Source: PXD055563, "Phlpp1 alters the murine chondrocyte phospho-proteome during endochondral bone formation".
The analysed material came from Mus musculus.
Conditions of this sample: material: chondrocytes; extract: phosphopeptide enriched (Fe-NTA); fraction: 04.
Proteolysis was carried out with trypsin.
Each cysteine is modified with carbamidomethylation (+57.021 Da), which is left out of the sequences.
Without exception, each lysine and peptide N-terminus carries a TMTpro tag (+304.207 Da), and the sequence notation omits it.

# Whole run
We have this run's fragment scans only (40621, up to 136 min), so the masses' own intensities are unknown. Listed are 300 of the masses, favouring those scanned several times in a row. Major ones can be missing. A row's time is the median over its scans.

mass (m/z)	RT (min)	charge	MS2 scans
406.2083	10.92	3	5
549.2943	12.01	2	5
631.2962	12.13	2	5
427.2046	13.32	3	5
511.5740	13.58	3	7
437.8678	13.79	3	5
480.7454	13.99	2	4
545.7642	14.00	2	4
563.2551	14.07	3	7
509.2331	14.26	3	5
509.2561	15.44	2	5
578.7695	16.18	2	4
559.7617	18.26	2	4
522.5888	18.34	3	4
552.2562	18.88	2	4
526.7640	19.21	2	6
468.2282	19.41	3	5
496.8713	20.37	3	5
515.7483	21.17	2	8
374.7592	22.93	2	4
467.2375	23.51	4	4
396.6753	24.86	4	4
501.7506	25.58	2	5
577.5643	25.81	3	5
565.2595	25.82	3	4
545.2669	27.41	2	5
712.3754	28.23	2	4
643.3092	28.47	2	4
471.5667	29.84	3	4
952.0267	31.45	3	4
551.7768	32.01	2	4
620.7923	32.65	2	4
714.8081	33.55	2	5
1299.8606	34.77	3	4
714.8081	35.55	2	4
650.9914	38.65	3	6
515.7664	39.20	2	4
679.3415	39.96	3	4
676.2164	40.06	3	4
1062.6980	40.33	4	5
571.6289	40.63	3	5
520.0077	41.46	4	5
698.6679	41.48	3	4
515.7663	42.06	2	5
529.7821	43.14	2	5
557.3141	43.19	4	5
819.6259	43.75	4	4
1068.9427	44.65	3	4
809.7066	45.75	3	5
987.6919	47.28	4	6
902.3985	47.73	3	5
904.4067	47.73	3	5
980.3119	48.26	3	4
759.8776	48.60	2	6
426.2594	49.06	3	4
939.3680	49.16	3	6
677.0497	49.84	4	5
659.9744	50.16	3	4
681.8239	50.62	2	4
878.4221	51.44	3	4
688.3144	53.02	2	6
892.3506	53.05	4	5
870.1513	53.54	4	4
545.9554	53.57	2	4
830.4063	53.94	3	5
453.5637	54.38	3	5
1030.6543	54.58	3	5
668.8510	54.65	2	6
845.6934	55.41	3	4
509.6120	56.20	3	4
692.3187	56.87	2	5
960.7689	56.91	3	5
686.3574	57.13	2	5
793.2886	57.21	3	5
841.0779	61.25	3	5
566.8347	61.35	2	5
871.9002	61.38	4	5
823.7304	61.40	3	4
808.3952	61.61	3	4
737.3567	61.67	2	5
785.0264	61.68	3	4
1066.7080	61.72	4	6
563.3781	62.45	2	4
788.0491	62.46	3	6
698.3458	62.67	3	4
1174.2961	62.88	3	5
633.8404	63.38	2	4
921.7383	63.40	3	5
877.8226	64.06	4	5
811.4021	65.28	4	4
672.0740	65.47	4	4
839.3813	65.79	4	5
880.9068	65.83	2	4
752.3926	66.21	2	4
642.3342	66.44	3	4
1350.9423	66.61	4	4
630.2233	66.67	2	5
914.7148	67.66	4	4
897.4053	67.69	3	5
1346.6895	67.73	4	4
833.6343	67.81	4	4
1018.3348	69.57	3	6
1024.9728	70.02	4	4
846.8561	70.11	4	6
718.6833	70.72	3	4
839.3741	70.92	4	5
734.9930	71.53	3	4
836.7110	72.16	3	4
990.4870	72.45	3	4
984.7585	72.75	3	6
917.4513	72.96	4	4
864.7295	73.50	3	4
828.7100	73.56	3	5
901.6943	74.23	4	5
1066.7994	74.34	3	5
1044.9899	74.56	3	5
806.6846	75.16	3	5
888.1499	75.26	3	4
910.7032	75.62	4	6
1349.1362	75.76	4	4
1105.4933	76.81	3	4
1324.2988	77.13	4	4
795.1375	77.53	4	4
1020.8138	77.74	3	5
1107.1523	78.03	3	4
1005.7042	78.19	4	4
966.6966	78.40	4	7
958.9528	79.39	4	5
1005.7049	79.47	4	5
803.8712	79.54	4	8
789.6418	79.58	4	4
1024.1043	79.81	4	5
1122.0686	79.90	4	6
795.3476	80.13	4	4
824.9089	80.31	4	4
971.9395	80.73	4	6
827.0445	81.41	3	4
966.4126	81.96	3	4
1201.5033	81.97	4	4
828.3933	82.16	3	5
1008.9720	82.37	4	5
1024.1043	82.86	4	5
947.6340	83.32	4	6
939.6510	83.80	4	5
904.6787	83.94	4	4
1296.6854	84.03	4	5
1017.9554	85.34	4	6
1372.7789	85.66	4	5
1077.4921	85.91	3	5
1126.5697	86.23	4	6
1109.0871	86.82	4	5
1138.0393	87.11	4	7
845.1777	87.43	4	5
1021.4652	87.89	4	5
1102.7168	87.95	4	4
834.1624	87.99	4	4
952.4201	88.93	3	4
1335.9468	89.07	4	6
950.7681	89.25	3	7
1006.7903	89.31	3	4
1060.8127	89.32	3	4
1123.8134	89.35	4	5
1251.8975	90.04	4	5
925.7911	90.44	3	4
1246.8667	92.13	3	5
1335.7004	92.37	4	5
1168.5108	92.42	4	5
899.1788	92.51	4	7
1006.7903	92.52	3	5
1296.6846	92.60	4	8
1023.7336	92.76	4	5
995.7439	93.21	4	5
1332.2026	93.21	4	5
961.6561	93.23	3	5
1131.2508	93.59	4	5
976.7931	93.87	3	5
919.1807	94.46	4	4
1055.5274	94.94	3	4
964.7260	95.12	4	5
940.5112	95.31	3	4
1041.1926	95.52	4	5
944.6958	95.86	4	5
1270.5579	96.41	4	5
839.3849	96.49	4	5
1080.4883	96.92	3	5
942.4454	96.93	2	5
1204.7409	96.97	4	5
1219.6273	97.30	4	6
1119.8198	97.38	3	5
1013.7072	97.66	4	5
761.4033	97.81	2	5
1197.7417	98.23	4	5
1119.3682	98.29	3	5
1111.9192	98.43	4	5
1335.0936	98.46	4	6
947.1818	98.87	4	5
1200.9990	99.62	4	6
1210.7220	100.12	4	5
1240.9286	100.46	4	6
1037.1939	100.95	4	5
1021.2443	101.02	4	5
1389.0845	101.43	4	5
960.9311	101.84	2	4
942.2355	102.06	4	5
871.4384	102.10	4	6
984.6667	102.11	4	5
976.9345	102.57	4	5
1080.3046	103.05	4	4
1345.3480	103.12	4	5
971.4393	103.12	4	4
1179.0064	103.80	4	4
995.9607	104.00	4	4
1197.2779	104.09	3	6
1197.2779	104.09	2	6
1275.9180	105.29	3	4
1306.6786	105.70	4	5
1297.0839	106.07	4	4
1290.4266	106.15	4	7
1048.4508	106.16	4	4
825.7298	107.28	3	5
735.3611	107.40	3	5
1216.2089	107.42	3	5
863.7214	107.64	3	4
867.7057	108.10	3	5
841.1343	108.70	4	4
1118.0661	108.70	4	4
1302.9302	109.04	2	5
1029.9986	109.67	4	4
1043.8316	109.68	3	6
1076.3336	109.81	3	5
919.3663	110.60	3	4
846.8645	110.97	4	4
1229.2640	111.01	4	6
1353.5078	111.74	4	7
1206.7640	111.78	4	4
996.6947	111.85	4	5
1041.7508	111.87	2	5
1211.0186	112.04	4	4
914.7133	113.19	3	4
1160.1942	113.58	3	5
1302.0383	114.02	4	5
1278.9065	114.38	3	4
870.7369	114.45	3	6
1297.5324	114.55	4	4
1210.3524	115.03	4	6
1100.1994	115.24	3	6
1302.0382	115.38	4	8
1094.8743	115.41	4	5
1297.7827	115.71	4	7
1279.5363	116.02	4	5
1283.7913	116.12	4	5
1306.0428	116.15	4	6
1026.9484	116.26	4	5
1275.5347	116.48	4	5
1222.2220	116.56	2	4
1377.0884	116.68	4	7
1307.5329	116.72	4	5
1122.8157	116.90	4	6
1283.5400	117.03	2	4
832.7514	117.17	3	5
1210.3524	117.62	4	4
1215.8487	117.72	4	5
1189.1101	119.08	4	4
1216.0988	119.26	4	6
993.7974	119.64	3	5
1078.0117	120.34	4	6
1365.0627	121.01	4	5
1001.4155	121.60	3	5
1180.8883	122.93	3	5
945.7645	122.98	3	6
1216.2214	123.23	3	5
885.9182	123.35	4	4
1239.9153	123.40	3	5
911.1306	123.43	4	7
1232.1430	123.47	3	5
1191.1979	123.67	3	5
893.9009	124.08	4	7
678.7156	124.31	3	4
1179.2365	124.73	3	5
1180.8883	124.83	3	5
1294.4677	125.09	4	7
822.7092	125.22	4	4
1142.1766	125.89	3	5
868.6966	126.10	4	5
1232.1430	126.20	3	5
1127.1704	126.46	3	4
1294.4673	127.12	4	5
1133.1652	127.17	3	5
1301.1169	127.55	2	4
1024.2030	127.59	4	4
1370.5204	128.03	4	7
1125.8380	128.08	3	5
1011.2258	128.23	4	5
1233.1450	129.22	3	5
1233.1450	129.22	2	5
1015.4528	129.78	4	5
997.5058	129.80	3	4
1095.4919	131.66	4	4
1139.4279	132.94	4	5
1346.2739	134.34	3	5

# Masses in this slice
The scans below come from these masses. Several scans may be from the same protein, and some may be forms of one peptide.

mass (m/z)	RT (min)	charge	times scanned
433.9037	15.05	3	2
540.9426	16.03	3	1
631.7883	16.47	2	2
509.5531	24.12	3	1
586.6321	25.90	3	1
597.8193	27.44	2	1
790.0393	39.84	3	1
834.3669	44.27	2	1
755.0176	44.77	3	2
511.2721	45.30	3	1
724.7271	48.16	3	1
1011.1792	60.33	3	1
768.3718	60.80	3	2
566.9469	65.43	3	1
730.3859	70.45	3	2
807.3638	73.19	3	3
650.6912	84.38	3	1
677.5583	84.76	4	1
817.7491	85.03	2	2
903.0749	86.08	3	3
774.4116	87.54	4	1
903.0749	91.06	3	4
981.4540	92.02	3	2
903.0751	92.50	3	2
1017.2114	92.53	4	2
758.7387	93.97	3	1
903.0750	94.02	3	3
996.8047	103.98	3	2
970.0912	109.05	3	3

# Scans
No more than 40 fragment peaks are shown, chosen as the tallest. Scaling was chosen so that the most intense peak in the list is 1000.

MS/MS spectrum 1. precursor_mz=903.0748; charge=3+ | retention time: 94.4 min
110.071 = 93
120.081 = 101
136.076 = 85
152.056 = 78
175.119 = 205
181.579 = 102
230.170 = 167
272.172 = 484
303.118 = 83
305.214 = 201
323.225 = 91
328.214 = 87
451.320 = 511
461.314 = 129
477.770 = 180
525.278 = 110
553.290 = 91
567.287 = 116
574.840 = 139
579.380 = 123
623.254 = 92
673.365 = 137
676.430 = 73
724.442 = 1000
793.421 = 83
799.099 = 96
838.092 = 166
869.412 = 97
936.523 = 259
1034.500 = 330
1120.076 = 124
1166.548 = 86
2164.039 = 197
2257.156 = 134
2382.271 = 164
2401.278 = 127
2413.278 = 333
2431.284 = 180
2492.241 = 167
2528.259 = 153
What each peak is: b4-H3PO4 (724.442) | y2 (272.172) | b6 (1034.500) | b6-H3PO4 (936.523) | y1 (175.119) | intact tag (305.214) | b8-H3PO4++ (574.840) | b9++ (673.365) | b1 (461.314) | b7++ (567.287) | y5-H3PO4 (525.278) | y8-H3PO4 (869.412) | y5 (623.254) | b3++ (328.214)
Assignment: RPPS[Phospho]PDVIVLS[Phospho]DSEQPSS[Phospho]PR
Est. probability: 90%
Also possible: RPPS[Phospho]PDVIVLS[Phospho]DSEQPS[Phospho]SPR (5%)
Source protein: Transcriptional repressor p66 alpha (Gatad2a, Q8CHY6)

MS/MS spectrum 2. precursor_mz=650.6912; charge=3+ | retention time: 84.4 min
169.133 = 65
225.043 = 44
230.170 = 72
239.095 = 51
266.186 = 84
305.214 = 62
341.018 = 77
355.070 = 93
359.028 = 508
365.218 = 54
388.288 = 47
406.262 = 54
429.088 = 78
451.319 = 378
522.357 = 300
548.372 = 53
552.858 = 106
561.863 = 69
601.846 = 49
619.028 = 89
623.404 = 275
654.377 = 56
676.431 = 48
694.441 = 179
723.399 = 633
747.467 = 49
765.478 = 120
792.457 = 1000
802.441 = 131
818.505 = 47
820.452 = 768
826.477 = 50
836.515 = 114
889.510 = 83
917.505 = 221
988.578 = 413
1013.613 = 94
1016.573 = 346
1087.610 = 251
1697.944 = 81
What each peak is: b5-H3PO4 (820.452) | b4-H3PO4 (723.399) | y1 (451.319) | b7-H3PO4 (1016.573) | y2 (522.357) | y3 (623.404) | b8-H3PO4 (1087.610) | b6-H3PO4 (917.505) | y4 (694.441) | y5 (765.478) | y6 (836.515) | intact tag (305.214) | b3 (654.377) | PPVA internal (365.218) | b1 (406.262) | y5-H2O (747.467) | y4-H2O (676.431) | y6-H2O (818.505)
Assignment: TTFS[Phospho]PPVAAATAK
Est. probability: 99%
Also possible: none
Source protein: Rap1 GTPase-activating protein 2 (Rap1gap2, Q5SVL6)

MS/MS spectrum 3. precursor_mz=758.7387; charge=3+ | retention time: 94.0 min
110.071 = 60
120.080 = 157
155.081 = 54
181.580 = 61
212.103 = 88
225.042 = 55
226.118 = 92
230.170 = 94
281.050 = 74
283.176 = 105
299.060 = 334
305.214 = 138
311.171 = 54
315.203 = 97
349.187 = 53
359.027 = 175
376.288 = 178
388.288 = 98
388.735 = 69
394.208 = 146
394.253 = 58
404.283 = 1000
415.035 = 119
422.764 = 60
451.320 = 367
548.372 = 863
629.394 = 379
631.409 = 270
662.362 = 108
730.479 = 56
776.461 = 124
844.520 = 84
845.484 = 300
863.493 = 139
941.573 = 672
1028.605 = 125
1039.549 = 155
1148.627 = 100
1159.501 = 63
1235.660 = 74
What each peak is: b1 (404.283) | y2 (548.372) | y7-H3PO4 (941.573) | b3 (629.394) | y1 (451.320) | b5-H2O (845.484) | y3-H3PO4 (631.409) | a1 (376.288) | F immonium (120.080) | y7 (1039.549) | b5 (863.493) | intact tag (305.214) | y8-H3PO4 (1028.605) | b4 (776.461) | b8 (1148.627) | PQ internal (226.118) | PGG internal (212.103) | y6-H3PO4 (844.520) | b9 (1235.660) | y6-H3PO4++ (422.764) | y5-H3PO4++ (394.253) | y4-H3PO4 (730.479) | PGGV internal (311.171) | PG internal (155.081)
Assignment: VPQFSVGESPGGVT[Phospho]PK
Est. probability: 99%
Also possible: none
Source protein: G2 and S phase-expressed protein 1 (Gtse1, Q8R080)

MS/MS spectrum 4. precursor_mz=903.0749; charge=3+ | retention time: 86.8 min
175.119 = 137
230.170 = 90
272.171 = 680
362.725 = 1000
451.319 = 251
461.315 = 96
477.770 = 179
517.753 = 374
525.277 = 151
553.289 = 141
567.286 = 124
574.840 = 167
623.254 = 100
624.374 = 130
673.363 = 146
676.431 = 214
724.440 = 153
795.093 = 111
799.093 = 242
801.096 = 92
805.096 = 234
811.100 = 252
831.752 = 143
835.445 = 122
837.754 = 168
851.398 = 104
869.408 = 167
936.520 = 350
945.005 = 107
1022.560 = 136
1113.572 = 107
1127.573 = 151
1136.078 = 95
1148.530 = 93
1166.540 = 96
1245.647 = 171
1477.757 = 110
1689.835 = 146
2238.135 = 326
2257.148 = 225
The same precursor as scan 1, but 8 min earlier. Recurring here: that scan's b1, b7++, b9++, y1, y2 and y5.
What each peak is: b4-H3PO4++ (362.725) | y2 (272.171) | b6++ (517.753) | b6-H3PO4 (936.520) | b8-H3PO4++ (574.840) | y8-H3PO4 (869.408) | b4-H3PO4 (724.440) | y5-H3PO4 (525.277) | b9++ (673.363) | y1 (175.119) | b9-H3PO4++ (624.374) | b7++ (567.286) | y5 (623.254) | b1 (461.315)
Assignment: RPPS[Phospho]PDVIVLS[Phospho]DSEQPSS[Phospho]PR
Est. probability: 90%
Also possible: RPPS[Phospho]PDVIVLS[Phospho]DSEQPS[Phospho]SPR (5%)
Source protein: Transcriptional repressor p66 alpha (Gatad2a, Q8CHY6)

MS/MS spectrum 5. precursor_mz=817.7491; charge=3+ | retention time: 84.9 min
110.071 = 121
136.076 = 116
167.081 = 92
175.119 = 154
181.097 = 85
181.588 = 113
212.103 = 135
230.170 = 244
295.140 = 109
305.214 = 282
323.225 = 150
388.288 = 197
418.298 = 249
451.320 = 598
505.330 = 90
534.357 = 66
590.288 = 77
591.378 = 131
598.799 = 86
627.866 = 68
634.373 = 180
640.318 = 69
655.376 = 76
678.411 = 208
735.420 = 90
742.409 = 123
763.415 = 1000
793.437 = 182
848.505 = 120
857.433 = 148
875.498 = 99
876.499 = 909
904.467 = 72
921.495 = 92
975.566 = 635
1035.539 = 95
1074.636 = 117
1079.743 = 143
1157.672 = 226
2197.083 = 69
What each peak is: b4 (763.415) | b5 (876.499) | b6 (975.566) | y1 (451.320) | intact tag (305.214) | b1 (418.298) | b8-H3PO4 (1157.672) | y4-CH4SO (678.411) | y5-CH4SO (793.437) | b3 (634.373) | y5 (857.433) | PN internal (212.103) | y3-CH4SO (591.378) | y4 (742.409) | a5 (848.505) | b7 (1074.636) | y7-CH4SO (1035.539) | y6-CH4SO (921.495) | b2 (505.330) | a4 (735.420) | y8++ (598.799) | y8-NH3++ (590.288) | y3 (655.376) | y9-H3PO4++ (640.318) | y2-CH4SO (534.357)
Assignment: LSEEIVVT[Phospho]PNQDSGM[Oxidation]K
Est. probability: 99%
Also possible: none
Source protein: Zinc finger CCCH domain-containing protein 14 (Zc3h14, Q8BJ05)

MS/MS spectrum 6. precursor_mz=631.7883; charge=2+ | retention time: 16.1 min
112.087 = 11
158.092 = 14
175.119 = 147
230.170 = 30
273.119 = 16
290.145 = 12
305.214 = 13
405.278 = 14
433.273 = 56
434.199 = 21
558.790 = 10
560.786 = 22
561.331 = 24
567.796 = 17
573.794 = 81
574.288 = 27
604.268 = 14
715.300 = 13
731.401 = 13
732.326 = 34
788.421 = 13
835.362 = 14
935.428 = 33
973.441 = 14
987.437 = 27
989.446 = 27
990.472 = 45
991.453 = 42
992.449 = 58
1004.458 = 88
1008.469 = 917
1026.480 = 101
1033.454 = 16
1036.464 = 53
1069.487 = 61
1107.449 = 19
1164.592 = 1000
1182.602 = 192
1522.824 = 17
What each peak is: y1 (175.119) | b1 (433.273) | b7-H3PO4 (990.472) | y7-H3PO4 (732.326) | b2 (561.331) | y4 (434.199) | y2-NH3 (273.119) | a1 (405.278) | y6-H3PO4 (604.268) | y1-NH3 (158.092) | b5-H3PO4 (788.421) | intact tag (305.214) | b4-H3PO4 (731.401) | y2 (290.145) | R-NH3 immonium (112.087)
Assignment: QQS[Phospho]TGSDR
Est. probability: 60%
Also possible: QQST[Phospho]GSDR (25%)
Source protein: Unconventional myosin-Ie (Myo1e, E9Q634)

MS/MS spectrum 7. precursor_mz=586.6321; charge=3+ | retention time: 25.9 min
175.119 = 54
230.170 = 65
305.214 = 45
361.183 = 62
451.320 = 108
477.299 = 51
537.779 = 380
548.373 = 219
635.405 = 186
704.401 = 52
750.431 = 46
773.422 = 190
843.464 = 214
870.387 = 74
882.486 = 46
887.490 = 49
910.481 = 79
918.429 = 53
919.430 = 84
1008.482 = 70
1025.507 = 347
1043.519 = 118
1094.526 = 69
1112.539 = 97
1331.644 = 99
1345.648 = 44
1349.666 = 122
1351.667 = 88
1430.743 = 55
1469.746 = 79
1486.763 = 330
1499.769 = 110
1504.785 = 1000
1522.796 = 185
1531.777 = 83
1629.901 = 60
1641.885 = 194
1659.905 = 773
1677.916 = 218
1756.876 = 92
What each peak is: b6-H3PO4 (1025.507) | y2 (548.373) | b4-H3PO4 (773.422) | y3 (635.405) | y1 (451.320) | b7-H3PO4 (1112.539) | b5-H3PO4 (910.481) | b3 (704.401) | y5 (887.490) | y4 (750.431) | intact tag (305.214)
Assignment: RENS[Phospho]HDSPK
Est. probability: 99%
Also possible: none
Source protein: Rho GTPase-activating protein 7 (Dlc1, Q9R0Z9)

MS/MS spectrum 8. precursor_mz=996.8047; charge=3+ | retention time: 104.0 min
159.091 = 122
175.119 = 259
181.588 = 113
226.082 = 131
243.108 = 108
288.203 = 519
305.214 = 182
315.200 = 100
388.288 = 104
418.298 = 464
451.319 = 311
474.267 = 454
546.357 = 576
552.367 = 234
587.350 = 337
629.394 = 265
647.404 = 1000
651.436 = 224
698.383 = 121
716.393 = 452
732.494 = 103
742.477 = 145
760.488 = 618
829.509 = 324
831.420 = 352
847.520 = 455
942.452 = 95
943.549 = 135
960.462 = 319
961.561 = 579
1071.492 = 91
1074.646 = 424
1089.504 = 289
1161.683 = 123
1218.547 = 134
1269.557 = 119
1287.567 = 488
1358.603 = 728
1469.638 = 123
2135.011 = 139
What each peak is: b3 (647.404) | y12-H3PO4 (1358.603) | b4 (760.488) | b6 (961.561) | b2 (546.357) | y2 (288.203) | y11-H3PO4 (1287.567) | b1 (418.298) | b5 (847.520) | y4 (474.267) | y6 (716.393) | b7 (1074.646) | y7 (831.420) | y5 (587.350) | b5-H2O (829.509) | y8 (960.462) | y9 (1089.504) | b3-H2O (629.394) | y1 (175.119) | intact tag (305.214) | b4-H2O (742.477) | b6-H2O (943.549) | y10 (1218.547) | b8 (1161.683) | y6-H2O (698.383) | NQ internal (243.108) | a4 (732.494) | y8-H2O (942.452) | y9-H2O (1071.492)
Assignment: LQTISNLSENQAS[Phospho]EEEDELGELR
Est. probability: 99%
Also possible: none
Source protein: Protein phosphatase 1 regulatory subunit 1B (Ppp1r1b, Q60829)

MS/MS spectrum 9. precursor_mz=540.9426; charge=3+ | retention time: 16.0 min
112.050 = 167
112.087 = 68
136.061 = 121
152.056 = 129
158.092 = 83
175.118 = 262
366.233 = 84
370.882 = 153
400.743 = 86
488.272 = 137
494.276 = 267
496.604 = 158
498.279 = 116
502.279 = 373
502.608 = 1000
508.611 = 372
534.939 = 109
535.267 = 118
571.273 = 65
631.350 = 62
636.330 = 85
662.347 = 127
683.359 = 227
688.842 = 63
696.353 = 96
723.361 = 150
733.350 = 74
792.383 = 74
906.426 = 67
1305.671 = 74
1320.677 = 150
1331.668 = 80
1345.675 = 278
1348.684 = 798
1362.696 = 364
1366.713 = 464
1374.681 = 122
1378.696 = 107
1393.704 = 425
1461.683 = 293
What each peak is: y1 (175.118) | y7 (723.361) | precursor-NH3+++ (535.267) | precursor-H2O+++ (534.939) | b4-H3PO4++ (400.743) | y6 (636.330) | b3++ (366.233) | y1-NH3 (158.092) | y8-H3PO4 (792.383) | R-NH3 immonium (112.087) | y9-H3PO4 (906.426) | b7-H2O++ (571.273) | b9-H3PO4++ (631.350)
Assignment: RRNS[Phospho]SSSLSSR
Est. probability: 99%
Also possible: none
Source protein: Rho GTPase-activating protein 7 (Dlc1, Q9R0Z9)

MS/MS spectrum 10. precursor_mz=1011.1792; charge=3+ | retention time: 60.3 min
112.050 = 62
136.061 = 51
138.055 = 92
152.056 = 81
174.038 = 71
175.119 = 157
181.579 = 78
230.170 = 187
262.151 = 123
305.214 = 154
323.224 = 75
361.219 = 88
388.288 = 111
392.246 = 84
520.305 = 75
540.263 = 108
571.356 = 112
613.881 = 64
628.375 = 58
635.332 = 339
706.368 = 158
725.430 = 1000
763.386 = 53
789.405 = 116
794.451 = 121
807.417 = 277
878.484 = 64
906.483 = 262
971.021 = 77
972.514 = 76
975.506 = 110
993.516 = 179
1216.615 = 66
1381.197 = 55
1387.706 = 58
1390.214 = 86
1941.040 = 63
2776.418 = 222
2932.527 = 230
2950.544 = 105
What each peak is: y7 (725.430) | b3 (635.332) | b5 (807.417) | b6 (906.483) | b7 (993.516) | b4 (706.368) | y1 (175.119) | intact tag (305.214) | y2 (262.151) | y8-H3PO4 (794.451) | b5-H2O (789.405) | y5 (571.356) | b7-H2O (975.506) | y3 (361.219) | b1 (392.246) | y16-H3PO4++ (971.021) | b2 (520.305) | b10-H2O (1216.615) | a6 (878.484) | y9-H3PO4++ (613.881) | y16-H3PO4 (1941.040) | y6 (628.375)
Assignment: SQDATVSPGSEQSEKS[Phospho]PGPIVSR
Est. probability: 99%
Also possible: none
Source protein: Zinc finger C3HC-type protein 1 (Zc3hc1, Q80YV2)

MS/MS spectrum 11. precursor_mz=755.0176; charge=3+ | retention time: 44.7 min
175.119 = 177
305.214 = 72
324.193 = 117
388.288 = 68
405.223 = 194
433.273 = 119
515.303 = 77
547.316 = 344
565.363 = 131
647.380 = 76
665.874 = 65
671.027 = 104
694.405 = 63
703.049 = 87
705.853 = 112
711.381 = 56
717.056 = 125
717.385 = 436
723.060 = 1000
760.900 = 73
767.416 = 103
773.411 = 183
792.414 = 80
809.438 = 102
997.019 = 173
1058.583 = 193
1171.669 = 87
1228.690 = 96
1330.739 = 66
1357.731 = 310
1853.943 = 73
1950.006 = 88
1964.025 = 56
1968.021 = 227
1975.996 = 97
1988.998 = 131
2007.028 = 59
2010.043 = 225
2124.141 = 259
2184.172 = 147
What each peak is: b2 (547.316) | b4 (773.411) | y2 (565.363) | b1 (433.273) | intact tag (305.214) | y3 (694.405)
Assignment: QNPEQS[Phospho]ADEDAEKN
Est. probability: 80%
Also possible: anything else (20%)
Source protein: Eukaryotic translation initiation factor 3 subunit C (Eif3c, Q8R1B4), if the peptide is right

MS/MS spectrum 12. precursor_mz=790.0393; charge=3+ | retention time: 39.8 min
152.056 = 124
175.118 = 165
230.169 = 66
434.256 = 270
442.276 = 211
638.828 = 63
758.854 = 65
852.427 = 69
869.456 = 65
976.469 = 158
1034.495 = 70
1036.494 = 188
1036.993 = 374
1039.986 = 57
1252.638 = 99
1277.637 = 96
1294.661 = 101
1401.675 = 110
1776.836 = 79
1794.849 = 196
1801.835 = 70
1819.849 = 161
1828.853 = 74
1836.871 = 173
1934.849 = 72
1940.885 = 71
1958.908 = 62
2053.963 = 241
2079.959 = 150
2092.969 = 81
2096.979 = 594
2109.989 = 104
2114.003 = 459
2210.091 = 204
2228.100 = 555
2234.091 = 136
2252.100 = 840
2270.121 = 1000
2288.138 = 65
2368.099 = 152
What each peak is: b1 (434.256) | y4 (442.276) | y17-H3PO4 (1836.871) | y1 (175.118) | b6 (976.469) | precursor (2368.099) | b10 (1401.675) | y12-H3PO4 (1294.661) | b14-H3PO4 (1828.853) | y17 (1934.849) | b11++ (758.854) | y8-H3PO4 (869.456)
Assignment: EPGCVEPGRDDRSS[Phospho]PAVR
Est. probability: 75%
Also possible: EPGCVEPGRDDRS[Phospho]SPAVR (15%)
Source protein: Short stature homeobox protein 2 (Shox2, P70390)

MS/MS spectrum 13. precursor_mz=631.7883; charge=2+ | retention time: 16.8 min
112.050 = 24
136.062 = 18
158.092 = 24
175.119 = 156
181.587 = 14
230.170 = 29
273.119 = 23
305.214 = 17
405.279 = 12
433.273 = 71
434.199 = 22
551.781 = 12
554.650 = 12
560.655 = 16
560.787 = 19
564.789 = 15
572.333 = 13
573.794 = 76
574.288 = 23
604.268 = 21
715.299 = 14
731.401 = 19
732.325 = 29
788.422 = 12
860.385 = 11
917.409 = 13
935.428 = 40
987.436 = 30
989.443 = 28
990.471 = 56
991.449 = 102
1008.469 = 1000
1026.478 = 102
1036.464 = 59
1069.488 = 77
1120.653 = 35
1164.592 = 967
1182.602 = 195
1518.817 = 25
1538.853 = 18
What each peak is: y1 (175.119) | b1 (433.273) | b7-H3PO4 (990.471) | y7-H3PO4 (732.325) | y1-NH3 (158.092) | y2-NH3 (273.119) | y4 (434.199) | y6-H3PO4 (604.268) | b4-H3PO4 (731.401) | intact tag (305.214) | a1 (405.279) | b5-H3PO4 (788.422)
Assignment: QQS[Phospho]TGSDR
Est. probability: 60%
Also possible: QQST[Phospho]GSDR (30%)
Source protein: Unconventional myosin-Ie (Myo1e, E9Q634)

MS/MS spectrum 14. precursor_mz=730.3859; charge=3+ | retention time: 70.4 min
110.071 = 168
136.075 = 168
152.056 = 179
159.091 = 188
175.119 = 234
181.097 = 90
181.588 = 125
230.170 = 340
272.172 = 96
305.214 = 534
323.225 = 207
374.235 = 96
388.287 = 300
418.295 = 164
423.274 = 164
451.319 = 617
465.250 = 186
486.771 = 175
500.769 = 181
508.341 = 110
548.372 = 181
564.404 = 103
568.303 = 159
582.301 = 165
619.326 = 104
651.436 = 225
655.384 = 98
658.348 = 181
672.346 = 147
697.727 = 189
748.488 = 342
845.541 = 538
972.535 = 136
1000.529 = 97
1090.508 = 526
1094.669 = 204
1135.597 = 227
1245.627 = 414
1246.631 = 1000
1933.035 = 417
What each peak is: b8-H3PO4 (1246.631) | y1 (451.319) | y5 (845.541) | intact tag (305.214) | y4 (748.488) | y3 (651.436) | precursor-H3PO4+++ (697.727) | b5++ (465.250) | b6++ (500.769) | Y immonium (136.075) | b7++ (582.301) | y5++ (423.274) | b9-H3PO4++ (672.346) | a6 (972.535) | y2 (564.404) | b3-NH3 (655.384) | b6 (1000.529)
Assignment: RPNPCAYT[Phospho]PPSLK
Est. probability: 99%
Also possible: none
Source protein: Protein phosphatase 1 regulatory subunit 1B (Ppp1r1b, Q60829)

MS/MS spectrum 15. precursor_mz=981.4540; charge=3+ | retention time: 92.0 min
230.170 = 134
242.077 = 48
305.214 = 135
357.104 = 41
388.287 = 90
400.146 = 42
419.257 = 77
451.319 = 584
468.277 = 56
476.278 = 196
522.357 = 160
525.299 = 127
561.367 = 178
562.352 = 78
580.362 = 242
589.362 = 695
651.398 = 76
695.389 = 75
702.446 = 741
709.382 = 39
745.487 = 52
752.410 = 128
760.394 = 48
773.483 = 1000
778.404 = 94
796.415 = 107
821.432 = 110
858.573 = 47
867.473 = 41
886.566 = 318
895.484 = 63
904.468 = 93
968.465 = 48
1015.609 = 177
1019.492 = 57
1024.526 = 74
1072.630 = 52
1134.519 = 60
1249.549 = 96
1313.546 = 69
What each peak is: b5 (773.483) | b4 (702.446) | b3 (589.362) | y1 (451.319) | b6 (886.566) | y2 (580.362) | b2 (476.278) | a3 (561.367) | b7 (1015.609) | intact tag (305.214) | y4 (752.410) | y5-H3PO4 (821.432) | y2-H2O (562.352) | b1 (419.257) | y3 (695.389) | y9-H3PO4 (1313.546) | b8 (1072.630) | a5 (745.487) | y6-H3PO4 (968.465) | a6 (858.573)
Assignment: NGILAIEGTGSDVDDDM[Oxidation]S[Phospho]GDEK
Est. probability: 98%
Also possible: none
Source protein: Ubiquitin carboxyl-terminal hydrolase 9X (Usp9x, P70398)

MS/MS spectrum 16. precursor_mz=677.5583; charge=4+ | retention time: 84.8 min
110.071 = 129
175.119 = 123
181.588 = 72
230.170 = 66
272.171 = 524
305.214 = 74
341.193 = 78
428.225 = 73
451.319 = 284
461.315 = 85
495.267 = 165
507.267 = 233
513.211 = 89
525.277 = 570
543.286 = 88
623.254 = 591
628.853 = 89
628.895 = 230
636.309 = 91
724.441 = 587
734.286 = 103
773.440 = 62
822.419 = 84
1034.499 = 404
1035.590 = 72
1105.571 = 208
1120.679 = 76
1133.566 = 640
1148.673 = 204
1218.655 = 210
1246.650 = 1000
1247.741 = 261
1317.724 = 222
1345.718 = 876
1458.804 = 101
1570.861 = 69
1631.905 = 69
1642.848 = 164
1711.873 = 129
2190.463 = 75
The same neutral mass as scan 4, in a different charge state, but 2 min earlier. The peaks in common include that scan's b1, y1, y2 and y5.
What each peak is: b8 (1246.650) | b9 (1345.718) | b7 (1133.566) | y5 (623.254) | b4-H3PO4 (724.441) | y5-H3PO4 (525.277) | y2 (272.171) | b6 (1034.499) | b9-H3PO4 (1247.741) | a9 (1317.724) | a8 (1218.655) | a7 (1105.571) | b8-H3PO4 (1148.673) | b12-H3PO4 (1642.848) | y1 (175.119) | y6-NH3 (734.286) | b10 (1458.804) | b1 (461.315) | b4 (822.419) | y3-H3PO4 (341.193) | intact tag (305.214) | y4-H3PO4 (428.225) | b7-H3PO4 (1035.590)
Assignment: RPPS[Phospho]PDVIVLS[Phospho]DSEQPSS[Phospho]PR
Est. probability: 80%
Also possible: RPPS[Phospho]PDVIVLSDS[Phospho]EQPSS[Phospho]PR (15%)
Source protein: Transcriptional repressor p66 alpha (Gatad2a, Q8CHY6)

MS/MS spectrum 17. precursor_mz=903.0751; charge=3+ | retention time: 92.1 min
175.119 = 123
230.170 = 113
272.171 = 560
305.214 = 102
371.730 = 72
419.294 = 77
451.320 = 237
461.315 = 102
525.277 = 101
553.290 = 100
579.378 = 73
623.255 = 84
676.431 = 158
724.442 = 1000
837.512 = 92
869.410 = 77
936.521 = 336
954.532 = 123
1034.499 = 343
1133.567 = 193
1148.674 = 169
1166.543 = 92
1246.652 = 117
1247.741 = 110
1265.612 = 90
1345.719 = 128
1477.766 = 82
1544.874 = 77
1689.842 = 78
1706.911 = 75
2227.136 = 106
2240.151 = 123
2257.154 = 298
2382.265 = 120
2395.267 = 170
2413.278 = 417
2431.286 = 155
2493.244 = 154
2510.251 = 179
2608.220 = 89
Same precursor as scan 4, but 5 min later. The peaks in common include that scan's b1, y1, y2 and y5.
What each peak is: b4-H3PO4 (724.442) | y2 (272.171) | b6 (1034.499) | b6-H3PO4 (936.521) | b7 (1133.567) | b8-H3PO4 (1148.674) | b9 (1345.719) | y1 (175.119) | b8 (1246.652) | b9-H3PO4 (1247.741) | b1 (461.315) | intact tag (305.214) | y5-H3PO4 (525.277) | y5 (623.255) | y8-H3PO4 (869.410)
Assignment: RPPS[Phospho]PDVIVLS[Phospho]DSEQPSS[Phospho]PR
Est. probability: 90%
Also possible: RPPS[Phospho]PDVIVLS[Phospho]DSEQPS[Phospho]SPR (5%)
Source protein: Transcriptional repressor p66 alpha (Gatad2a, Q8CHY6)

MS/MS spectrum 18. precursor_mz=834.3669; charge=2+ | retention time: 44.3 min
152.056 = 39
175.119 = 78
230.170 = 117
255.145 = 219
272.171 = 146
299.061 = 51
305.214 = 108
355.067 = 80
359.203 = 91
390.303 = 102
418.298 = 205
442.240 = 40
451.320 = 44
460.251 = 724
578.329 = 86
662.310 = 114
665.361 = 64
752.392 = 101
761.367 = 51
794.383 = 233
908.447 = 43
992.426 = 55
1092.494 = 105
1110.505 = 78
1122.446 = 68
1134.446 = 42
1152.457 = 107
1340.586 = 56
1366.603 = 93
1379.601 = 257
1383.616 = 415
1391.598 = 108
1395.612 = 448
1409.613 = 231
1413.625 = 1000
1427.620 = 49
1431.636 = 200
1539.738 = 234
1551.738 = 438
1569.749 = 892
What each peak is: y4 (460.251) | y2-NH3 (255.145) | b1 (418.298) | y2 (272.171) | y6 (662.310) | intact tag (305.214) | y11-H3PO4 (1152.457) | a1 (390.303) | b4 (752.392) | y3 (359.203) | b2 (578.329) | b8-H3PO4 (1110.505) | y1 (175.119) | b3 (665.361) | y10-H3PO4 (992.426) | b6-H3PO4 (908.447) | y4-H2O (442.240)
Assignment: LCSSSS[Phospho]SDTSPR
Est. probability: 60%
Also possible: LCSSS[Phospho]SSDTSPR (35%)
Source protein: Zinc finger C3HC-type protein 1 (Zc3hc1, Q80YV2)

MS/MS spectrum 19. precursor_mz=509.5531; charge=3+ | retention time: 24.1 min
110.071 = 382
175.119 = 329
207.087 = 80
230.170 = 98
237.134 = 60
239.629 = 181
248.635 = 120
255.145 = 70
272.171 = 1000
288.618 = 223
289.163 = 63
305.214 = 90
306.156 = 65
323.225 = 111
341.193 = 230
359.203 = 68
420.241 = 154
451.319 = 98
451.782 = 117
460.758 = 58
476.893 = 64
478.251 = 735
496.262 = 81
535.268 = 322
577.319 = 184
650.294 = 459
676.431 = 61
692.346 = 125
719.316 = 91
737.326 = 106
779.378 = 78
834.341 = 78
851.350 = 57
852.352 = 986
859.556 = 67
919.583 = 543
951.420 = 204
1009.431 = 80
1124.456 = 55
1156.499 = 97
What each peak is: y2 (272.171) | b5 (852.352) | y4-H3PO4 (478.251) | b3 (650.294) | H immonium (110.071) | y1 (175.119) | b2 (535.268) | y3-H3PO4 (341.193) | y4++ (288.618) | b6 (951.420) | y5-H3PO4 (577.319) | y4-H3PO4++ (239.629) | b1 (420.241) | y6-H3PO4 (692.346) | b4 (737.326) | b4-H2O (719.316) | intact tag (305.214) | y9-H3PO4 (1009.431) | y7-H3PO4 (779.378) | b5-H2O (834.341) | y2-NH3 (255.145) | precursor-H3PO4+++ (476.893) | y5-H3PO4++ (289.163) | VH internal (237.134)
Assignment: DDDSDVHS[Phospho]PR
Est. probability: 99%
Also possible: none
Source protein: Sorbin and SH3 domain-containing protein 1 (Sorbs1, Q62417)

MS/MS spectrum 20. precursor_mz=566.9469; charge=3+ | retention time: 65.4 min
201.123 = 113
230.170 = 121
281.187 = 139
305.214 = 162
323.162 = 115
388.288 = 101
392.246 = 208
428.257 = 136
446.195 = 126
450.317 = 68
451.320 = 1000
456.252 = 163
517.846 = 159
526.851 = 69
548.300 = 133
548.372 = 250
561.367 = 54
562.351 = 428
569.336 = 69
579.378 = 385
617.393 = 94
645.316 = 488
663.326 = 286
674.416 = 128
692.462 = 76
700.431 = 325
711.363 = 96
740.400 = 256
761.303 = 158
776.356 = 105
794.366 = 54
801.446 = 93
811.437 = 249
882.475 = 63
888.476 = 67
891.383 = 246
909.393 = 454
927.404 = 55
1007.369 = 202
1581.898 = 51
What each peak is: y1 (451.320) | b6-H3PO4 (909.393) | y2-NH3 (562.351) | y2 (579.378) | b4-H3PO4 (663.326) | b1 (392.246) | b6 (1007.369) | intact tag (305.214) | b4 (761.303) | b3-H3PO4 (548.300) | y3 (692.462) | b5-H3PO4 (794.366) | y2-H2O (561.367)
Assignment: SS[Phospho]SDMDLQK
Est. probability: 60%
Also possible: SSS[Phospho]DMDLQK (40%)
Source protein: SH3 domain-containing protein 19 (Sh3d19, Q91X43)

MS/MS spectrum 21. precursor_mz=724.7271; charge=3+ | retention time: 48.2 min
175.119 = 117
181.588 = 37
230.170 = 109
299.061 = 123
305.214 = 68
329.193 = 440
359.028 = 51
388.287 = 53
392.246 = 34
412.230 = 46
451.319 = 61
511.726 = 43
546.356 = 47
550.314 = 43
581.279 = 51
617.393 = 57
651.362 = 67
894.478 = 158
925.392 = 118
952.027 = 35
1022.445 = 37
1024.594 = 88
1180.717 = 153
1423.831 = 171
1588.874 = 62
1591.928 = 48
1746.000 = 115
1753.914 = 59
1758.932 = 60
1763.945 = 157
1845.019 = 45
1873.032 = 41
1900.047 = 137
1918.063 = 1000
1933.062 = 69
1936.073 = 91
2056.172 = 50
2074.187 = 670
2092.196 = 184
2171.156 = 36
What each peak is: y3 (329.193) | y11-H3PO4 (1423.831) | y9-H3PO4 (894.478) | b6 (1180.717) | y1 (175.119) | b12-H3PO4 (1746.000) | intact tag (305.214) | b4 (651.362) | b10 (1591.928) | y4-H3PO4 (412.230) | b3 (550.314) | b1 (392.246)
Assignment: SGTTPKPVTNAT[Phospho]PGR
Est. probability: 98%
Also possible: none
Source protein: Cell division cycle 5-like protein (Cdc5l, Q6A068)

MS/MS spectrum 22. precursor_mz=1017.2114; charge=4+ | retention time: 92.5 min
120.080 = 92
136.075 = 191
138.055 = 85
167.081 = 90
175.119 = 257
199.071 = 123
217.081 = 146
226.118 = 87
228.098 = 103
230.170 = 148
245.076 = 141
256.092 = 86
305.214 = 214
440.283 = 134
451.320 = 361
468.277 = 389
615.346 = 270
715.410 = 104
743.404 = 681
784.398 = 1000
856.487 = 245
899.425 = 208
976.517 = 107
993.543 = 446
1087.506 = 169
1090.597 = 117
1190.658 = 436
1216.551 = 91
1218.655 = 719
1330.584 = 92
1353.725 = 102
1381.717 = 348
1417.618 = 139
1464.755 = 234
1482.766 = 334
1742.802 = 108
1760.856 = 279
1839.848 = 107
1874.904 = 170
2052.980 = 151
What each peak is: y6 (784.398) | b8 (1218.655) | b6 (993.543) | a8 (1190.658) | b9 (1381.717) | b10 (1482.766) | y1 (175.119) | b10-H2O (1464.755) | intact tag (305.214) | y7 (899.425) | Y immonium (136.075) | y9 (1087.506) | y12 (1417.618) | b7 (1090.597) | b12 (1839.848) | b6-NH3 (976.517) | a9 (1353.725) | y11 (1330.584) | F immonium (120.080) | y10 (1216.551) | PQ internal (226.118)
Assignment: RPYTGNPQYTY[Phospho]NNWSPPVQSNETSN[Deamidated]GYFLER selected as M+1
Est. probability: 90%
Also possible: none
Source protein: Ubiquitin carboxyl-terminal hydrolase 9X (Usp9x, P70398)

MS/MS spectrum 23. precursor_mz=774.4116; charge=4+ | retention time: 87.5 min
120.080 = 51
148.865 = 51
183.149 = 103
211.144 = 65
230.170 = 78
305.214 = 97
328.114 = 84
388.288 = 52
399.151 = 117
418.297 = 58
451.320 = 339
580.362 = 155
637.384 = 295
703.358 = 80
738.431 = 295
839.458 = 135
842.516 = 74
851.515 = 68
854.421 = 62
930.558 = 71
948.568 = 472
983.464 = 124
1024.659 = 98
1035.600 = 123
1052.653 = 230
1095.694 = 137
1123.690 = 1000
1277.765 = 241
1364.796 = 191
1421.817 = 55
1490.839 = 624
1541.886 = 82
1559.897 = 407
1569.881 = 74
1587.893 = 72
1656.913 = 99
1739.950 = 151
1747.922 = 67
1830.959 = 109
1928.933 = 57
What each peak is: b8 (1123.690) | b13-H3PO4 (1490.839) | y6 (948.568) | y1 (451.320) | y3 (637.384) | y4 (738.431) | b10 (1277.765) | b7 (1052.653) | b11 (1364.796) | y2 (580.362) | a8 (1095.694) | y7 (1035.600) | PL-CO internal (183.149) | a7 (1024.659) | intact tag (305.214) | b5 (842.516) | b14-H3PO4 (1587.893) | y6-H2O (930.558) | y5 (851.515) | b15-H3PO4 (1747.922) | PL internal (211.144) | b16-H2O (1928.933) | b12 (1421.817)
Assignment: RVPGQPLAPGSGS[Phospho]PCTLSPLTGEK
Est. probability: 95%
Also possible: none
Source protein: G2 and S phase-expressed protein 1 (Gtse1, Q8R080)

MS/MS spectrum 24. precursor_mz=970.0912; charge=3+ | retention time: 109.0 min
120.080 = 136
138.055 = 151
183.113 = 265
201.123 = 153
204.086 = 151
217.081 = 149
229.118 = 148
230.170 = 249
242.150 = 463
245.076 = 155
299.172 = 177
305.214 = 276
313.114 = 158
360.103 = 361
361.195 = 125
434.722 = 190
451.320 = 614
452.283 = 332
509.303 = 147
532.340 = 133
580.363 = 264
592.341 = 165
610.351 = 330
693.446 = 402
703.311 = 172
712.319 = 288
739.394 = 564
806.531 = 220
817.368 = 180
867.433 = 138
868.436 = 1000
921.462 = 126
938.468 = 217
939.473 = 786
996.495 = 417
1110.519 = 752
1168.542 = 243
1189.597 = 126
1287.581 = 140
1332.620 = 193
What each peak is: b5 (868.436) | b6 (939.473) | b4 (739.394) | b7 (996.495) | DED internal (360.103) | b1 (452.283) | b3 (610.351) | intact tag (305.214) | b9 (1168.542) | y3-H2O (299.172) | b3-H2O (592.341) | b2 (509.303) | F immonium (120.080) | b6-H2O (921.462)
Assignment: FGTEEAGDGAS[Phospho]DLDEDEDLQIQVA
Est. probability: 90%
Also possible: none
Source protein: Coiled-coil domain-containing protein 102A (Ccdc102a, Q3TMW1)

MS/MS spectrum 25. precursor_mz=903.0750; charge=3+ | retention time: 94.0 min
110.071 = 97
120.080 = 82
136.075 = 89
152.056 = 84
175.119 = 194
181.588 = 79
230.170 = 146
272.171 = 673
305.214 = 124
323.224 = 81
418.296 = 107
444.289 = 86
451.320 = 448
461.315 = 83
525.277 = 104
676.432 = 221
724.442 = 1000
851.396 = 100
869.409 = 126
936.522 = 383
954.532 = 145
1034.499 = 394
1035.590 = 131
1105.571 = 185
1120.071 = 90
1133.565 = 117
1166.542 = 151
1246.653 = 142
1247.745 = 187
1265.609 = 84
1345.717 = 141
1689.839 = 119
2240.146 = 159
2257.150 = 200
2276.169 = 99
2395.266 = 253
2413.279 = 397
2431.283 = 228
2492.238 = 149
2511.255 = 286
The same precursor as scan 17, but 2 min later. The peaks in common include that scan's b1, b6, b7, b8, b9, y1 and y2.
What each peak is: b4-H3PO4 (724.442) | y2 (272.171) | b6 (1034.499) | b6-H3PO4 (936.522) | y1 (175.119) | b9-H3PO4 (1247.745) | a7 (1105.571) | b8 (1246.653) | b9 (1345.717) | b7-H3PO4 (1035.590) | y8-H3PO4 (869.409) | intact tag (305.214) | b7 (1133.565) | y5-H3PO4 (525.277) | b1 (461.315)
Assignment: RPPS[Phospho]PDVIVLS[Phospho]DSEQPSS[Phospho]PR
Est. probability: 85%
Also possible: RPPS[Phospho]PDVIVLS[Phospho]DSEQPS[Phospho]SPR (10%)
Source protein: Transcriptional repressor p66 alpha (Gatad2a, Q8CHY6)

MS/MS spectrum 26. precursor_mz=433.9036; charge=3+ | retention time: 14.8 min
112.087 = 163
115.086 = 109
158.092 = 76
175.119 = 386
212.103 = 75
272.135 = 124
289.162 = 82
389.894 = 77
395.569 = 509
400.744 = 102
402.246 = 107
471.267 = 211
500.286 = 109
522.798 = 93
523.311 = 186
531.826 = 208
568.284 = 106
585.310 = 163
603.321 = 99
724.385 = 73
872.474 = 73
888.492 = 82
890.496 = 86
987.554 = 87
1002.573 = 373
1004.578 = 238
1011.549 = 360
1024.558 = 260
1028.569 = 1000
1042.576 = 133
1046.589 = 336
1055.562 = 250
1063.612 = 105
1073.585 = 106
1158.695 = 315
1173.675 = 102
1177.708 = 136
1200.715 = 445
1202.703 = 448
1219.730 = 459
What each peak is: y1 (175.119) | b5 (1011.549) | y4-H3PO4 (471.267) | y5-H3PO4 (585.310) | R-NH3 immonium (112.087) | y2-NH3 (272.135) | y3 (402.246) | b4-H3PO4++ (400.744) | y2 (289.162) | y1-NH3 (158.092)
Assignment: RRNS[Phospho]INR
Est. probability: 99%
Also possible: none
Source protein: Unconventional myosin-Ie (Myo1e, E9Q634) (or a close relative)

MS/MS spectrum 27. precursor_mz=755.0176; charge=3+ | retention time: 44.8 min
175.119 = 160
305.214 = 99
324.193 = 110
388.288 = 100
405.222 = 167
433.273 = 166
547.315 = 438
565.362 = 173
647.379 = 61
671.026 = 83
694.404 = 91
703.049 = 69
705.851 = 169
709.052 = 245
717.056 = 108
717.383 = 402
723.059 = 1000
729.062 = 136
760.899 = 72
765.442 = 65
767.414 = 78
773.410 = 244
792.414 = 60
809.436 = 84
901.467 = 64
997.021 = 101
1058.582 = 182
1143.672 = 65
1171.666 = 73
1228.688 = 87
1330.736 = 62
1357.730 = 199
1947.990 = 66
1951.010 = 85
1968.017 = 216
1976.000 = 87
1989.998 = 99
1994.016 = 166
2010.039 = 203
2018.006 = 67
What each peak is: b2 (547.315) | b4 (773.410) | y2 (565.362) | b1 (433.273) | intact tag (305.214) | y3 (694.404) | y4 (765.442) | b5 (901.467)
Assignment: QNPEQS[Phospho]ADEDAEKN
Est. probability: 99%
Also possible: none
Source protein: Eukaryotic translation initiation factor 3 subunit C (Eif3c, Q8R1B4)

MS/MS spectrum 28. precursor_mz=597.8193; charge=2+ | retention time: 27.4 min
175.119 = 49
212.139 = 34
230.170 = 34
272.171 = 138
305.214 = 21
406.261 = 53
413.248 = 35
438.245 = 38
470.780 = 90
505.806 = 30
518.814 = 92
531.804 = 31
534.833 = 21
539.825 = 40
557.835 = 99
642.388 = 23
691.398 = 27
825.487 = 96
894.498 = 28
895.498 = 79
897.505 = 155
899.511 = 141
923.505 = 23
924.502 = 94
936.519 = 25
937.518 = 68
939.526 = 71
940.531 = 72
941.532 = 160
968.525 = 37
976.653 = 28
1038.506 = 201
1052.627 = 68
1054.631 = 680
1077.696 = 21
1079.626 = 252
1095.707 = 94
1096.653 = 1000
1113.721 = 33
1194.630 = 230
What each peak is: precursor (1194.630) | y2 (272.171) | b5-H3PO4 (825.487) | b1 (406.261) | y1 (175.119) | y4-H3PO4 (438.245) | b5-H3PO4++ (413.248) | y6-H3PO4 (691.398) | b3-NH3 (642.388) | intact tag (305.214)
Assignment: TPRPS[Phospho]PR
Est. probability: 90%
Also possible: none
Source protein: GRAM domain-containing protein 4 (Gramd4, Q8CB44)

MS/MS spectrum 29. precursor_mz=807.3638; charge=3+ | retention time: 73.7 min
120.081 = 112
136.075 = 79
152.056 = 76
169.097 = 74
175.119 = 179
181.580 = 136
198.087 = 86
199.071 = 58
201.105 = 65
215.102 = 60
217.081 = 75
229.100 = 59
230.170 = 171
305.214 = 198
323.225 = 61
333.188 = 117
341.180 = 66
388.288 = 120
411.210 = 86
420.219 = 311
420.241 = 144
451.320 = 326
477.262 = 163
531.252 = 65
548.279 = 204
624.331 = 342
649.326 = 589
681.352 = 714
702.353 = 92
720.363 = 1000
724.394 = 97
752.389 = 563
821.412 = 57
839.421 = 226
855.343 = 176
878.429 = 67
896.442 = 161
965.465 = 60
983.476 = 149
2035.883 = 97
What each peak is: nothing assigned
Assignment: no peptide assigned

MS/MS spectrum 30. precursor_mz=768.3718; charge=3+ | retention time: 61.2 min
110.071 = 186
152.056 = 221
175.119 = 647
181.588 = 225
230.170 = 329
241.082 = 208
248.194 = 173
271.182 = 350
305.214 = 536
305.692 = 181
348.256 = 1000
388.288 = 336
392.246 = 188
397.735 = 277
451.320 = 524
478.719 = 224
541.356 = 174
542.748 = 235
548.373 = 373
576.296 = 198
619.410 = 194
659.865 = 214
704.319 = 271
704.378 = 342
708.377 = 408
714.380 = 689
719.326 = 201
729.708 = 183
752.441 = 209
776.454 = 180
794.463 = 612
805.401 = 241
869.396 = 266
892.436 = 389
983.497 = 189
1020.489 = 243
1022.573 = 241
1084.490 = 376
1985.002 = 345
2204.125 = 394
What each peak is: y1 (175.119) | y7-H3PO4 (794.463) | intact tag (305.214) | y7 (892.436) | b9 (1084.490) | y4++ (271.182) | y7-H3PO4++ (397.735) | b6 (869.396) | b9-CH4SO (1020.489) | y9-H3PO4 (1022.573) | b6-CH4SO (805.401) | b1 (392.246) | y5-H3PO4++ (305.692) | y4 (541.356)
Assignment: SM[Oxidation]GTGDSAGVEVPSS[Phospho]PLRR
Est. probability: 85%
Also possible: anything else (15%)
Source protein: Zinc finger C3HC-type protein 1 (Zc3hc1, Q80YV2)

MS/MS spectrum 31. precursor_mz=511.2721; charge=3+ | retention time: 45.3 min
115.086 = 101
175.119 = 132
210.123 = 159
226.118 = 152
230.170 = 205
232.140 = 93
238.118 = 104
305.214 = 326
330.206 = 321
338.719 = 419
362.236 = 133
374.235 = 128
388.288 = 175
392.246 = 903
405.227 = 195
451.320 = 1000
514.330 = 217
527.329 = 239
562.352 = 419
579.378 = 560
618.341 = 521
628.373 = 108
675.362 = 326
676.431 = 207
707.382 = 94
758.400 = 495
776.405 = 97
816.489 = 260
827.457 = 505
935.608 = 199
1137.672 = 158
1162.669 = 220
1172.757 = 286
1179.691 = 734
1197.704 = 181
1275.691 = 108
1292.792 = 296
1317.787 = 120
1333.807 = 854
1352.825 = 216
What each peak is: y1 (451.320) | b1 (392.246) | y2 (579.378) | b3 (618.341) | b5-H3PO4 (758.400) | y2-NH3 (562.352) | y3++ (338.719) | b4 (675.362) | intact tag (305.214) | y3-NH3++ (330.206) | y5-H3PO4 (816.489) | y3 (676.431) | PQ internal (226.118)
Assignment: SPEGT[Phospho]PQK
Est. probability: 99%
Also possible: none
Source protein: Zinc finger C3HC-type protein 1 (Zc3hc1, Q80YV2)

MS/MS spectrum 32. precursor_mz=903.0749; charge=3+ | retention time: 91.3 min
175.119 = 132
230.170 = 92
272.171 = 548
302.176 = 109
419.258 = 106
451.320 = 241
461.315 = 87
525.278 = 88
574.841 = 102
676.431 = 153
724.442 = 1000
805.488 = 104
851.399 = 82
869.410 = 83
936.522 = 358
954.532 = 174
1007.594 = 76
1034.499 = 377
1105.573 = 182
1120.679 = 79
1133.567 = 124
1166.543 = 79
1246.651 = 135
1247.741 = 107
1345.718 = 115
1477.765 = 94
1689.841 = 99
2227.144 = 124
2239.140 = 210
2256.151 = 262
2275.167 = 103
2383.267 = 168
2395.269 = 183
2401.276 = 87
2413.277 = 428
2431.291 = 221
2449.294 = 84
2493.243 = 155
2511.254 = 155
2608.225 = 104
Same precursor as scan 4, but 5 min later. Recurring here: that scan's b1, y1 and y2.
What each peak is: b4-H3PO4 (724.442) | y2 (272.171) | b6 (1034.499) | b6-H3PO4 (936.522) | a7 (1105.573) | b8 (1246.651) | y1 (175.119) | b7 (1133.567) | b9 (1345.718) | b9-H3PO4 (1247.741) | b8-H3PO4++ (574.841) | y5-H3PO4 (525.278) | b1 (461.315) | y8-H3PO4 (869.410)
Assignment: RPPS[Phospho]PDVIVLS[Phospho]DSEQPSS[Phospho]PR
Est. probability: 85%
Also possible: RPPS[Phospho]PDVIVLS[Phospho]DSEQPS[Phospho]SPR (10%)
Source protein: Transcriptional repressor p66 alpha (Gatad2a, Q8CHY6)

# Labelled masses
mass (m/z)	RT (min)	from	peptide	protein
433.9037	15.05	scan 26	RRNS[Phospho]INR	Myo1e (or a close relative)
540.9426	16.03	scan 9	RRNS[Phospho]SSSLSSR	Dlc1
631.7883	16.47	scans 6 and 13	QQS[Phospho]TGSDR (site uncertain)	Myo1e
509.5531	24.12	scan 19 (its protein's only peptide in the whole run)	DDDSDVHS[Phospho]PR	Sorbs1 (rests on one peptide)
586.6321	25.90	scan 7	RENS[Phospho]HDSPK	Dlc1
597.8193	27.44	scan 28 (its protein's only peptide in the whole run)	TPRPS[Phospho]PR	Gramd4 (rests on one peptide)
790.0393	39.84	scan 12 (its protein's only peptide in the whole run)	EPGCVEPGRDDRSS[Phospho]PAVR (site uncertain)	Shox2 (rests on one peptide)
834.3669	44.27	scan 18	LCSSSS[Phospho]SDTSPR (site uncertain)	Zc3hc1
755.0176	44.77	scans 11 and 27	QNPEQS[Phospho]ADEDAEKN	Eif3c
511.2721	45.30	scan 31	SPEGT[Phospho]PQK	Zc3hc1
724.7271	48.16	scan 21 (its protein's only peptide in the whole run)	SGTTPKPVTNAT[Phospho]PGR	Cdc5l (rests on one peptide)
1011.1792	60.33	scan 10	SQDATVSPGSEQSEKS[Phospho]PGPIVSR	Zc3hc1
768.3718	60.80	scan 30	SM[Oxidation]GTGDSAGVEVPSS[Phospho]PLRR	Zc3hc1
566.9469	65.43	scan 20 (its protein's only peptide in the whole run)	SS[Phospho]SDMDLQK (site uncertain)	Sh3d19 (rests on one peptide)
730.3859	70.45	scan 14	RPNPCAYT[Phospho]PPSLK	Ppp1r1b
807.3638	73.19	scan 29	unlabelled	-
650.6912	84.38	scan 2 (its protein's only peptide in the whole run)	TTFS[Phospho]PPVAAATAK	Rap1gap2 (rests on one peptide)
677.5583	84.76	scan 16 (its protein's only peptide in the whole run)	RPPS[Phospho]PDVIVLS[Phospho]DSEQPSS[Phospho]PR (site uncertain)	Gatad2a (rests on one peptide)
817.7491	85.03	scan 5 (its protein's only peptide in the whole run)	LSEEIVVT[Phospho]PNQDSGM[Oxidation]K	Zc3h14 (rests on one peptide)
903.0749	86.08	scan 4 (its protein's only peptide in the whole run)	RPPS[Phospho]PDVIVLS[Phospho]DSEQPSS[Phospho]PR (site uncertain)	Gatad2a (rests on one peptide)
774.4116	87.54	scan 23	RVPGQPLAPGSGS[Phospho]PCTLSPLTGEK	Gtse1
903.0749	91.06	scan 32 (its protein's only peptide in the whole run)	RPPS[Phospho]PDVIVLS[Phospho]DSEQPSS[Phospho]PR (site uncertain)	Gatad2a (rests on one peptide)
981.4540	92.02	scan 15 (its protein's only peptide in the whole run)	NGILAIEGTGSDVDDDM[Oxidation]S[Phospho]GDEK	Usp9x (rests on one peptide)
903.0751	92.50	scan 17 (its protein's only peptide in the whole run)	RPPS[Phospho]PDVIVLS[Phospho]DSEQPSS[Phospho]PR (site uncertain)	Gatad2a (rests on one peptide)
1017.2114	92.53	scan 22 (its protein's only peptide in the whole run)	RPYTGNPQYTY[Phospho]NNWSPPVQSNETSN[Deamidated]GYFLER selected as M+1	Usp9x (rests on one peptide)
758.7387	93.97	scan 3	VPQFSVGESPGGVT[Phospho]PK	Gtse1
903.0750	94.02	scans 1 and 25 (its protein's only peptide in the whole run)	RPPS[Phospho]PDVIVLS[Phospho]DSEQPSS[Phospho]PR (site uncertain)	Gatad2a (rests on one peptide)
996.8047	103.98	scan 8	LQTISNLSENQAS[Phospho]EEEDELGELR	Ppp1r1b
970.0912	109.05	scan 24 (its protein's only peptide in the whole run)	FGTEEAGDGAS[Phospho]DLDEDEDLQIQVA	Ccdc102a (rests on one peptide)

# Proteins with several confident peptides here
- Scans 3 and 23: 2 peptides of G2 and S phase-expressed protein 1 (Gtse1, Q8R080). These scans cover residues 56-79 and 452-467 of its 741 residues.
- Scans 6, 13 and 26: 2 peptides of Unconventional myosin-Ie (Myo1e, E9Q634). These scans cover residues 733-739 and 999-1006 of its 1107 residues. 1 of the peptides could also come from a close relative.
- Scans 7 and 9: 2 peptides of Rho GTPase-activating protein 7 (Dlc1, Q9R0Z9). These scans cover residues 417-425 and 429-439 of its 1092 residues.
- Scans 8 and 14: 2 peptides of Protein phosphatase 1 regulatory subunit 1B (Ppp1r1b, Q60829). These scans cover residues 68-80 and 85-107 of its 194 residues.
- Scans 10, 18, 30 and 31: 4 peptides of Zinc finger C3HC-type protein 1 (Zc3hc1, Q80YV2). These scans cover residues 24-31, 328-350, 380-398 and 404-415 of its 501 residues.
- Scans 15 and 22: 2 peptides of Ubiquitin carboxyl-terminal hydrolase 9X (Usp9x, P70398). These scans cover residues 1583-1604 and 2429-2459 of its 2559 residues.